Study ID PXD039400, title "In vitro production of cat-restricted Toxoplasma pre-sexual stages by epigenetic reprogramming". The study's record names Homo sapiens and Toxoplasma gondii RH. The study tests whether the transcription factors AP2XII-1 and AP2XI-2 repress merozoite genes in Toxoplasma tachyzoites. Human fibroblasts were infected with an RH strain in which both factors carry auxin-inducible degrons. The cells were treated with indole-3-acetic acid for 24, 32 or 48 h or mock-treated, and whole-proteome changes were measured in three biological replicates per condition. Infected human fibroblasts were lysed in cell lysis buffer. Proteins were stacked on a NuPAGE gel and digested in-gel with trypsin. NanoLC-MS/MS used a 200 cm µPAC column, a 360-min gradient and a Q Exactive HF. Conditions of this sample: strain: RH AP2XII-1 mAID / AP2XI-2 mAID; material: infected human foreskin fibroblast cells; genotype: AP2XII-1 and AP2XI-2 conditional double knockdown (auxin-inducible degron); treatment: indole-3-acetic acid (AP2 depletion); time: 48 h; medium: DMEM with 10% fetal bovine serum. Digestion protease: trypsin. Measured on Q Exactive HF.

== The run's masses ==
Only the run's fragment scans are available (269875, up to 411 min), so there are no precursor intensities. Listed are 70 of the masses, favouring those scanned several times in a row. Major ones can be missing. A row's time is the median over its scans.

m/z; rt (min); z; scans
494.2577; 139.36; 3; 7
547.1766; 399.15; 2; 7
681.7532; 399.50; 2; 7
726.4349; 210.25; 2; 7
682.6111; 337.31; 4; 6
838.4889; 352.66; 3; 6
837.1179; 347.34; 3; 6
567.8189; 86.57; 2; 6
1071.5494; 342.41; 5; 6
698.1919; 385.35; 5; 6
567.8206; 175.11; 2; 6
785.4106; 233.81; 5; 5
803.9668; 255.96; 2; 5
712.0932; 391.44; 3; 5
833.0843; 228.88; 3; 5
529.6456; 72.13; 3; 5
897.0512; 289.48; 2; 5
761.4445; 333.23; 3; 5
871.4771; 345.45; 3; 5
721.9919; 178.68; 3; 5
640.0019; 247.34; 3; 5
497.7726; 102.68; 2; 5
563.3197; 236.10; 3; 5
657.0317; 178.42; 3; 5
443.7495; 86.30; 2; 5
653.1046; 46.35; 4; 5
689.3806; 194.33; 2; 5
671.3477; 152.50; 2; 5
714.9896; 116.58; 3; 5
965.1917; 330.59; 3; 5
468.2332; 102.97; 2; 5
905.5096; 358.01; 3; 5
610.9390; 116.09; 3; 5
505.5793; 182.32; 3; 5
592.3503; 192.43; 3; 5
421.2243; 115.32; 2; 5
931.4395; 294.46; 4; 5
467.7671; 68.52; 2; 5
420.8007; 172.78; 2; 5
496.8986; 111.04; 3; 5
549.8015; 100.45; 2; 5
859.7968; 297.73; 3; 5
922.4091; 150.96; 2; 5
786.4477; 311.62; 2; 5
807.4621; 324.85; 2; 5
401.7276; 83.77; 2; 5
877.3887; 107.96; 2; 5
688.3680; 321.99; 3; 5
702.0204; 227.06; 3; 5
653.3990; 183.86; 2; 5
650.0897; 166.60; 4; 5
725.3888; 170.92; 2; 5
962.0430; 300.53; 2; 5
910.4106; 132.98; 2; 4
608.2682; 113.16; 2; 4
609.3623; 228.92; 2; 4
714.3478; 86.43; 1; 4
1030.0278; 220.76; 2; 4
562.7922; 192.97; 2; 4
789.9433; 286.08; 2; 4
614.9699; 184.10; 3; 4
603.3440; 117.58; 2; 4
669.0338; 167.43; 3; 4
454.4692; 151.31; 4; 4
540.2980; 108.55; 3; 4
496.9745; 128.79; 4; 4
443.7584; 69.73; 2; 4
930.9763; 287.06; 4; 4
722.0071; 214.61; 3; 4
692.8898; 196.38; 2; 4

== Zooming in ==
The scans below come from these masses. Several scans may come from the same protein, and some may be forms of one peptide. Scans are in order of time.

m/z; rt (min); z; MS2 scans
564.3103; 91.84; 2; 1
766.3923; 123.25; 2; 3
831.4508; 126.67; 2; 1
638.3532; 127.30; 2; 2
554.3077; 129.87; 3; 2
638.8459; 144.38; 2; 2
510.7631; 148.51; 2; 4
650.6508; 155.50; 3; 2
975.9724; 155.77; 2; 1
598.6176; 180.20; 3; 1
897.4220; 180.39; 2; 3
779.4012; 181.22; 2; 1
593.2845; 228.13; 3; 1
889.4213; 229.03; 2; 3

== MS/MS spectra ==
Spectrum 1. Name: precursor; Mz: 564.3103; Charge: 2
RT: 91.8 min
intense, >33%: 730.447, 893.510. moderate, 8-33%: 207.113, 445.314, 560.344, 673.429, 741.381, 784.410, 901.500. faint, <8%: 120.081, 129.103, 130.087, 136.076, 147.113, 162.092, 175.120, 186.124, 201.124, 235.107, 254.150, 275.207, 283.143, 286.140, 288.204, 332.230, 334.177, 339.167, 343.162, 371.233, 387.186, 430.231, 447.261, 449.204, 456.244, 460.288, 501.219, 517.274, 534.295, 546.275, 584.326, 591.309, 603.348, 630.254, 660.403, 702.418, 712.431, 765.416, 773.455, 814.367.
Annotation: 147.113: y1 | 275.207: y2 | 332.230: y3 | 445.314: y4 | 560.344: y5 | 673.429: y6 | 730.447: y7 | 893.510: y8 | 447.261: y8²⁺ | 235.107: b2 | 129.103: y1-H2O | 130.087: y1-NH3 | 712.431: y7-H2O | 207.113: a2 | 186.124: int. GK | 286.140: int. GLD | 334.177: int. YGL | 449.204: int. YGLD | 120.081: Imm-F | 136.076: Imm-Y
Leading candidate: SFYGLDLGKK (very strong)

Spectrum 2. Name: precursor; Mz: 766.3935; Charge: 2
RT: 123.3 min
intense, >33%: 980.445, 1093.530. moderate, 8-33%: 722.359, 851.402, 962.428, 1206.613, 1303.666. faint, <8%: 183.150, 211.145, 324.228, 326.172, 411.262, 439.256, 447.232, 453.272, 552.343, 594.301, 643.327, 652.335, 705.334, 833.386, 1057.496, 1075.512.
Annotation: 447.232: y4 | 594.301: y5 | 722.359: y6 | 851.402: y7 | 980.445: y8 | 1093.530: y9 | 1206.613: y10 | 1303.666: y11 | 652.335: y11²⁺ | 326.172: b3 | 439.256: b4 | 552.343: b5 | 705.334: y6-NH3 | 833.386: y7-H2O | 962.428: y8-H2O | 1075.512: y9-H2O | 643.327: y11-H2O²⁺ | 411.262: a4 | 183.150: int. PL-CO | 211.145: int. PL | 324.228: int. PLL | 453.272: int. PLLE
Leading candidate: LDPLLEEQFNTGR (very strong)

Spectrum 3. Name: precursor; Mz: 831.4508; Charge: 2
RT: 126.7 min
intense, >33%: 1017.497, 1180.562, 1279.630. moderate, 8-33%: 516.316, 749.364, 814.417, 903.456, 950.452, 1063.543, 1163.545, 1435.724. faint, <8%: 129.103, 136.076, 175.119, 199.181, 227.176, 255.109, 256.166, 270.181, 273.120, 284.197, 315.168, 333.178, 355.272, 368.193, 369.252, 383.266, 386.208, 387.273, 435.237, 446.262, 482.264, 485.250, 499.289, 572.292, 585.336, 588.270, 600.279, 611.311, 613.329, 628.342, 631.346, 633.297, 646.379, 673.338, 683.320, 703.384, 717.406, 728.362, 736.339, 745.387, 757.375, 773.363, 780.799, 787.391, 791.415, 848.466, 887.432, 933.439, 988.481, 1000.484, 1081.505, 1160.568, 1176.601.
Annotation: 175.119: y1 | 387.273: y3 | 516.316: y4 | 631.346: y5 | 745.387: y6 | 903.456: y8 | 1017.497: y9 | 1180.562: y10 | 1279.630: y11 | 1435.724: y13 | 227.176: b2 | 284.197: b3 | 383.266: b4 | 499.289: y4-NH3 | 613.329: y5-H2O | 728.362: y6-NH3 | 1163.545: y10-NH3 | 199.181: a2 | 355.272: a4 | 255.109: int. NAS-H2O | 256.166: int. GVV | 270.181: int. LGV | 273.120: int. NAS | 369.252: int. LGVV | 136.076: Imm-Y
Leading candidate: LLGVVYNASNN(+0.98)ELVR (strong)

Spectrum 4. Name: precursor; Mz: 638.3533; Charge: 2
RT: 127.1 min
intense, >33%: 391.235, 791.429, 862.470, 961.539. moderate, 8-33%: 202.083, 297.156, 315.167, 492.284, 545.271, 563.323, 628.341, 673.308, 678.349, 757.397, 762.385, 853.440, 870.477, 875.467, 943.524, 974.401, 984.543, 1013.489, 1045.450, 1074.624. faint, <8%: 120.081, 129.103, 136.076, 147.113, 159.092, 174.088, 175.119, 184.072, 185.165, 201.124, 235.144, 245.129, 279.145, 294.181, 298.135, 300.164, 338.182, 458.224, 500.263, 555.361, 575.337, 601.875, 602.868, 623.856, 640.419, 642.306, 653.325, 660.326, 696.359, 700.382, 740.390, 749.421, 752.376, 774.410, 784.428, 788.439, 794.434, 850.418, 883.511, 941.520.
Annotation: 147.113: y1 | 294.181: y2 | 391.235: y3 | 492.284: y4 | 563.323: y5 | 678.349: y6 | 791.429: y7 | 862.470: y8 | 961.539: y9 | 1074.624: y10 | 202.083: b2 | 315.167: b3 | 784.428: b8 | 129.103: y1-H2O | 774.410: y7-NH3 | 943.524: y9-H2O | 184.072: b2-H2O | 297.156: b3-H2O | 696.359: b7-NH3 | 174.088: a2 | 201.124: int. SI | 245.129: int. PF | 120.081: Imm-F
Leading candidate: NSIVAIDATPFK (very strong)

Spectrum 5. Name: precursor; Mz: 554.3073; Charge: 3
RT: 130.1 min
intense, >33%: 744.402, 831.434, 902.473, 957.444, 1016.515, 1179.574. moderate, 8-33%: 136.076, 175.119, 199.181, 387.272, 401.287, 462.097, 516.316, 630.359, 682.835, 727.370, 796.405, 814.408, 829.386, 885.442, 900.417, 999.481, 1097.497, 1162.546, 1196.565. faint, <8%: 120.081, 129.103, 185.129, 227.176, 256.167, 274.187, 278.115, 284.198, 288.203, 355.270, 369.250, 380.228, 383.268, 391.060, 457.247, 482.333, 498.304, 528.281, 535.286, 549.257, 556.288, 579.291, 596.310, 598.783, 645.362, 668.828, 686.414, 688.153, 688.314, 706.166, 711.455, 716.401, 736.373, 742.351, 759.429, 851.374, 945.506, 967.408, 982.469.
Compared with scan 3, the neutral mass is about 0.99 Da lighter. The peaks in common include scan 3's b2, b3, b4, y1, y3 and y4. Shifted by that mass: scan 3's y5 to 630.359, y6 to 744.402, y8 to 902.473, y9 to 1016.515, y10 to 1179.574.
Annotation: 175.119: y1 | 274.187: y2 | 387.272: y3 | 516.316: y4 | 630.359: y5 | 744.402: y6 | 831.434: y7 | 902.473: y8 | 1016.515: y9 | 1179.574: y10 | 227.176: b2 | 284.198: b3 | 383.268: b4 | 482.333: b5 | 498.304: y4-H2O | 727.370: y6-NH3 | 814.408: y7-NH3 | 885.442: y8-NH3 | 999.481: y9-NH3 | 1162.546: y10-NH3 | 199.181: a2 | 355.270: a4 | 256.167: int. GVV | 278.115: int. YN | 369.250: int. LGVV | 136.076: Imm-Y
Leading candidate: LLGVVYNASNNELVR (very strong)

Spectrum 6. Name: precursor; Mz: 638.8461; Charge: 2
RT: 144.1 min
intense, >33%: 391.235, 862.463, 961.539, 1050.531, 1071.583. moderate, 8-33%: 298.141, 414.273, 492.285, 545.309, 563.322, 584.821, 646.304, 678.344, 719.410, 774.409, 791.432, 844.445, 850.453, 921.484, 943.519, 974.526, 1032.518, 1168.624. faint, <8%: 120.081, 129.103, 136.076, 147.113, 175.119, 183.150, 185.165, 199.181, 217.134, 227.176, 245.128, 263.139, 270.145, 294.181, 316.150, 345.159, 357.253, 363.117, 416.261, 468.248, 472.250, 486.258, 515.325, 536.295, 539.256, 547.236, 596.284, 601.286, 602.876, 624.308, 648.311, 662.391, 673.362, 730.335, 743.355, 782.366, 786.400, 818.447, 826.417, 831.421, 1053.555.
Against scan 4, the neutral mass is about 0.99 Da heavier. Shared peaks include that scan's y2, y3, y4, y5, y6, y7, y8 and y9. Moved by the same mass: that scan's b3 to 316.150.
Annotation: 147.113: y1 | 294.181: y2 | 391.235: y3 | 492.285: y4 | 563.322: y5 | 678.344: y6 | 791.432: y7 | 862.463: y8 | 961.539: y9 | 316.150: b3 | 486.258: b5 | 129.103: y1-H2O | 545.309: y5-H2O | 774.409: y7-NH3 | 844.445: y8-H2O | 943.519: y9-H2O | 298.141: b3-H2O | 468.248: b5-H2O | 217.134: int. PF-CO | 245.128: int. PF | 270.145: int. ATP | 120.081: Imm-F
Leading candidate: N(+0.98)SIVAIDATPFK (very strong)

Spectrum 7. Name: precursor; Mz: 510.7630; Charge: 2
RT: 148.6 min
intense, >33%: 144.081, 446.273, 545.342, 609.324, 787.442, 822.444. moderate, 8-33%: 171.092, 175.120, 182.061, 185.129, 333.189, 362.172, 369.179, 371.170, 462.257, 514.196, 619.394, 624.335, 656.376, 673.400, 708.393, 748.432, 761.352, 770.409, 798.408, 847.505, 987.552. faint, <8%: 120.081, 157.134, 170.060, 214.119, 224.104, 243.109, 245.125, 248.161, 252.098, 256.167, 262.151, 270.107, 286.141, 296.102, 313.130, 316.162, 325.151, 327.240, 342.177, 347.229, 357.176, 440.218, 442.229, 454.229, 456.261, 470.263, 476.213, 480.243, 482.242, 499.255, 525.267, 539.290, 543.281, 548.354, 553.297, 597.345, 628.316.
Annotation: 175.120: y1 | 262.151: y2 | 446.273: y4 | 545.342: y5 | 673.400: y6 | 245.125: y2-NH3 | 656.376: y6-NH3 | 357.176: int. EQV
Leading candidate: M(+15.99)AEQVALSR (strong)

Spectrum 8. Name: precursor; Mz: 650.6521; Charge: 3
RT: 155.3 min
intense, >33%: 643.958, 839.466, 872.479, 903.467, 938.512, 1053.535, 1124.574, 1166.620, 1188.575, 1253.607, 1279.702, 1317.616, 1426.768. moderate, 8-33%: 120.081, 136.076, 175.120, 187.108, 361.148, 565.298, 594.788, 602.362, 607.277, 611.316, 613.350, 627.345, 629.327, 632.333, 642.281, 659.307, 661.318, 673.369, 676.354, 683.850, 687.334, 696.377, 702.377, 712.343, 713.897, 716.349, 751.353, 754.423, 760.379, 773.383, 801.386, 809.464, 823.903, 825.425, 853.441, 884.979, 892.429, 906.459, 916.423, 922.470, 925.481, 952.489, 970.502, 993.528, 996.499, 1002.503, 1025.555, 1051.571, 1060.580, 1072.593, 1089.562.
Annotation: 175.120: y1 | 613.350: y4 | 760.379: y5 | 1002.503: y7 | 1188.575: y9 | 594.788: y9²⁺ | 1317.616: y10 | 659.307: y10²⁺ | 809.464: y6-CH4SO | 938.512: y7-CH4SO | 1124.574: y9-CH4SO | 801.386: b8-H2O | 120.081: Imm-F | 136.076: Imm-Y
Leading candidate: ADGYILEGEELM(+15.99)FYKR (strong)

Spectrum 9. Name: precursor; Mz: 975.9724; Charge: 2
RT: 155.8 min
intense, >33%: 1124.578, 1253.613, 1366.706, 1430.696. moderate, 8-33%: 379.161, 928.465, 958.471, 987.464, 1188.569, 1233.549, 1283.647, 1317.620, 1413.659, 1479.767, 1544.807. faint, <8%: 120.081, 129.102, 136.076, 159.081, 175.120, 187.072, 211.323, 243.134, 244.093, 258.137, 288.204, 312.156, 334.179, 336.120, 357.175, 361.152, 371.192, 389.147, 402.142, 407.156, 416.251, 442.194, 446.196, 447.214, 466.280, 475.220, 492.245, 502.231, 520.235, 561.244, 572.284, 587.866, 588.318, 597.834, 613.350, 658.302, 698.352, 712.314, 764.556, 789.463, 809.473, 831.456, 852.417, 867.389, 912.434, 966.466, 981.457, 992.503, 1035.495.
Annotation: 175.120: y1 | 466.280: y3 | 613.350: y4 | 1188.569: y9 | 1317.620: y10 | 1430.696: y11 | 187.072: b2 | 244.093: b3 | 407.156: b4 | 520.235: b5 | 809.473: y6-CH4SO | 1124.578: y9-CH4SO | 1253.613: y10-CH4SO | 1366.706: y11-CH4SO | 1413.659: y11-NH3 | 389.147: b4-H2O | 502.231: b5-H2O | 379.161: a4 | 492.245: a5 | 966.466: parent-H2O²⁺ | 334.179: int. GYI | 336.120: int. DGY | 120.081: Imm-F | 136.076: Imm-Y
Leading candidate: ADGYILEGEELM(+15.99)FYKR at M+1 (very strong)

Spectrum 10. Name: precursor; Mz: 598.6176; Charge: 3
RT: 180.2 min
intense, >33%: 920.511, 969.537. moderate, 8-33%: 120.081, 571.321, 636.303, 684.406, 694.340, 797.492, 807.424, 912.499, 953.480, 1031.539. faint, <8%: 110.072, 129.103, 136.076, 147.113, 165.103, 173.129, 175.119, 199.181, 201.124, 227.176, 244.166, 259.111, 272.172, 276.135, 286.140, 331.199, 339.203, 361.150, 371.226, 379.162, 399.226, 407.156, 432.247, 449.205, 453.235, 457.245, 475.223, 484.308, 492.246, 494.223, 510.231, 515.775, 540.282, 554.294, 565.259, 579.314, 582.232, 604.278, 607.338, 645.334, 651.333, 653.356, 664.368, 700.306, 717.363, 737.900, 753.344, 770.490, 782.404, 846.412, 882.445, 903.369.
Compared with scan 8, the neutral mass is about 156.10 Da lighter. Shifted by that mass: that scan's y4 to 457.245 (y3 here), y5 to 604.278 (y4 here), y7 to 846.412 (y6 here).
Annotation: 147.113: y1 | 457.245: y3 | 604.278: y4 | 717.363: y5 | 846.412: y6 | 694.340: y11²⁺ | 407.156: b4 | 129.103: y1-H2O | 540.282: y4-CH4SO | 782.404: y6-CH4SO | 379.162: a4 | 120.081: Imm-F | 136.076: Imm-Y
Leading candidate: ADGYILEGEELM(+15.99)FYK (strong)
Further peaks fit a co-eluting peptide: FQILDFTSPK, charge 2, m/z 598.33; its peaks: 244.166: y2 | 276.135: b2 | 331.199: y3 | 432.247: y4 | 579.314: y5 | 807.424: y7 | 920.511: y8

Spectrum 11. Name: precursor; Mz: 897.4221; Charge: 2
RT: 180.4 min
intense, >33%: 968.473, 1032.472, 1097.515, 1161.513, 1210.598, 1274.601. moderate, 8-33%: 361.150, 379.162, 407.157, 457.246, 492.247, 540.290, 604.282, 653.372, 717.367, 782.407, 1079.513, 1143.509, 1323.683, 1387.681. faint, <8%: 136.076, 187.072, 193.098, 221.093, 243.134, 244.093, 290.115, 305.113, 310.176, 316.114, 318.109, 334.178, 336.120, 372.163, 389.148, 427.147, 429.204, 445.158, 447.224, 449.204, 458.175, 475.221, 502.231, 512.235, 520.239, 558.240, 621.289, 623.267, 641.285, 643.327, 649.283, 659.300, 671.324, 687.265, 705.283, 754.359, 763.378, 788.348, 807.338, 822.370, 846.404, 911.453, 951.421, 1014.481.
Same neutral mass as scan 10, in a different charge state and at about the same time. The peaks in common include that scan's b4, y3, y4, y5 and y6.
Annotation: 310.176: y2 | 457.246: y3 | 604.282: y4 | 717.367: y5 | 846.404: y6 | 1032.472: y8 | 1161.513: y9 | 1274.601: y10 | 1387.681: y11 | 187.072: b2 | 244.093: b3 | 407.157: b4 | 520.239: b5 | 782.407: y6-CH4SO | 911.453: y7-CH4SO | 968.473: y8-CH4SO | 1097.515: y9-CH4SO | 1143.509: y9-H2O | 1210.598: y10-CH4SO | 1323.683: y11-CH4SO | 389.148: b4-H2O | 502.231: b5-H2O | 379.162: a4 | 492.247: a5 | 316.114: int. EGE | 334.178: int. GYI | 336.120: int. DGY | 445.158: int. EGEE | 449.204: int. DGYI | 458.175: int. M(+15.99)FY | 136.076: Imm-Y
Leading candidate: ADGYILEGEELM(+15.99)FYK (very strong)

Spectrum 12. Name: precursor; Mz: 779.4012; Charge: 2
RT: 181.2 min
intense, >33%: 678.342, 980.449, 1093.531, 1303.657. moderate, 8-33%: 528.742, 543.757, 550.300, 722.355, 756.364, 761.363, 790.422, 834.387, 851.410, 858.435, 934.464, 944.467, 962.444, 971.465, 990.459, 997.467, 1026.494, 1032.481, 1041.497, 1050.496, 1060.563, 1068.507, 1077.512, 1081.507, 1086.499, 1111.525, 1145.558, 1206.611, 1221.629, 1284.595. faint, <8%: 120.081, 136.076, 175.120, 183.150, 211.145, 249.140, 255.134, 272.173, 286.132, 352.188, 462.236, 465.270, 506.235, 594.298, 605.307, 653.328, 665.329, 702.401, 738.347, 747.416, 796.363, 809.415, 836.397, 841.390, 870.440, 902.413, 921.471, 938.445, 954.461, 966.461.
Against scan 2, the neutral mass is about 26.02 Da heavier. Recurring here: that scan's y5, y6, y7, y8, y9, y10 and y11. Shifted by that mass: that scan's b3 to 352.188, b4 to 465.270.
Annotation: 175.120: y1 | 594.298: y5 | 722.355: y6 | 851.410: y7 | 980.449: y8 | 1093.531: y9 | 1206.611: y10 | 1303.657: y11 | 255.134: b2 | 352.188: b3 | 465.270: b4 | 834.387: y7-NH3 | 962.444: y8-H2O | 183.150: int. PL-CO | 211.145: int. PL | 120.081: Imm-F
Leading candidate: (+26.02)-LDPLLEEQFNTGR (strong)

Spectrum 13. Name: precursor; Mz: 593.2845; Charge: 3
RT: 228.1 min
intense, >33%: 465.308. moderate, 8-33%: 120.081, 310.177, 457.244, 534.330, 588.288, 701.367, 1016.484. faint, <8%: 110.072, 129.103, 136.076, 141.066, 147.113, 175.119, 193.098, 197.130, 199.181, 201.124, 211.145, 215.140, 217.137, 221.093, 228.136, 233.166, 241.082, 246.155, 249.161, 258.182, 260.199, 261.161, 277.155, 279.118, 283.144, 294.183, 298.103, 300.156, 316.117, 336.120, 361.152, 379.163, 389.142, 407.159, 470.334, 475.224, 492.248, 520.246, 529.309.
Relative to scan 11, the neutral mass is about 16.00 Da lighter. Recurring here: that scan's b4, b5, y2 and y3. Moved by the same mass: that scan's y4 to 588.288, y5 to 701.367, y8 to 1016.484.
Annotation: 147.113: y1 | 310.177: y2 | 457.244: y3 | 588.288: y4 | 701.367: y5 | 1016.484: y8 | 407.159: b4 | 520.246: b5 | 129.103: y1-H2O | 389.142: b4-H2O | 379.163: a4 | 492.248: a5 | 298.103: int. EGE-H2O | 300.156: int. LEG | 316.117: int. EGE | 336.120: int. DGY | 120.081: Imm-F | 136.076: Imm-Y
Leading candidate: ADGYILEGEELMFYK (very strong)

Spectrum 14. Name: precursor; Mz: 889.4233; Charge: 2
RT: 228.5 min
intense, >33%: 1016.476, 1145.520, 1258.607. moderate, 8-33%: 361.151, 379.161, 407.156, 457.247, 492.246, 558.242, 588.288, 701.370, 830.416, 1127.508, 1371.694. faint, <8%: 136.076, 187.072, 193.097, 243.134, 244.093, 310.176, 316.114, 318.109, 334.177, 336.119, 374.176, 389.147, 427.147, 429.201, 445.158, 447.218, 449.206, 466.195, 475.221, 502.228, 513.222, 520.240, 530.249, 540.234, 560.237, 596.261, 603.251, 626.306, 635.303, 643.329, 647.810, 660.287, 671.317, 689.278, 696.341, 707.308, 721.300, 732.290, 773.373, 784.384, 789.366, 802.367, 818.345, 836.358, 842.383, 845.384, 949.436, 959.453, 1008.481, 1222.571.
Same neutral mass as scan 13, in a different charge state and at about the same time. The peaks in common include scan 13's b4, b5, y2, y3, y4, y5 and y8.
Annotation: 310.176: y2 | 457.247: y3 | 588.288: y4 | 701.370: y5 | 830.416: y6 | 959.453: y7 | 1016.476: y8 | 1145.520: y9 | 1258.607: y10 | 1371.694: y11 | 187.072: b2 | 244.093: b3 | 407.156: b4 | 520.240: b5 | 1127.508: y9-H2O | 845.384: y14-NH3²⁺ | 389.147: b4-H2O | 502.228: b5-H2O | 379.161: a4 | 492.246: a5 | 243.134: int. LE | 316.114: int. EGE | 334.177: int. GYI | 336.119: int. DGY | 374.176: int. ELM | 429.201: int. LEGE | 445.158: int. EGEE | 449.206: int. DGYI | 136.076: Imm-Y
Leading candidate: ADGYILEGEELMFYK (very strong)

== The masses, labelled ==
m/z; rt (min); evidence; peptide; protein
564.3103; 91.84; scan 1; SFYGLDLGKK; 40S ribosomal protein S8 (B6KGK3)
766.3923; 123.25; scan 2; LDPLLEEQFNTGR; 40S ribosomal protein S8 (B6KGK3)
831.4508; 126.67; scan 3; LLGVVYNASNN(+0.98)ELVR; 40S ribosomal protein S8 (B6KGK3)
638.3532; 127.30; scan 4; NSIVAIDATPFK; 40S ribosomal protein S8 (B6KGK3)
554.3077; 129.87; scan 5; LLGVVYNASNNELVR; 40S ribosomal protein S8 (B6KGK3)
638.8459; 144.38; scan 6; N(+0.98)SIVAIDATPFK; 40S ribosomal protein S8 (B6KGK3)
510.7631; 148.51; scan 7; M(+15.99)AEQVALSR; G6PD
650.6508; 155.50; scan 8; ADGYILEGEELM(+15.99)FYKR; 40S ribosomal protein S8 (B6KGK3)
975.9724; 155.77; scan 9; ADGYILEGEELM(+15.99)FYKR at M+1; 40S ribosomal protein S8 (B6KGK3)
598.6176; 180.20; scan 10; ADGYILEGEELM(+15.99)FYK; 40S ribosomal protein S8 (B6KGK3)
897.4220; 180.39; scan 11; ADGYILEGEELM(+15.99)FYK; 40S ribosomal protein S8 (B6KGK3)
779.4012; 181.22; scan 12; (+26.02)-LDPLLEEQFNTGR; 40S ribosomal protein S8 (B6KGK3)
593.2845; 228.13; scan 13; ADGYILEGEELMFYK; 40S ribosomal protein S8 (B6KGK3)
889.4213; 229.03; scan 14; ADGYILEGEELMFYK; 40S ribosomal protein S8 (B6KGK3)

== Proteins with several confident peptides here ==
- Scans 1, 2, 3, 4, 5, 6, 8, 9, 10, 11, 12, 13 and 14: 6 peptides of 40S ribosomal protein S8 (BN1205_006420, B6KGK3, Toxoplasma gondii). These scans cover residues 78-92, 99-110, 115-124, 155-167 and 182-197 of its 205 residues.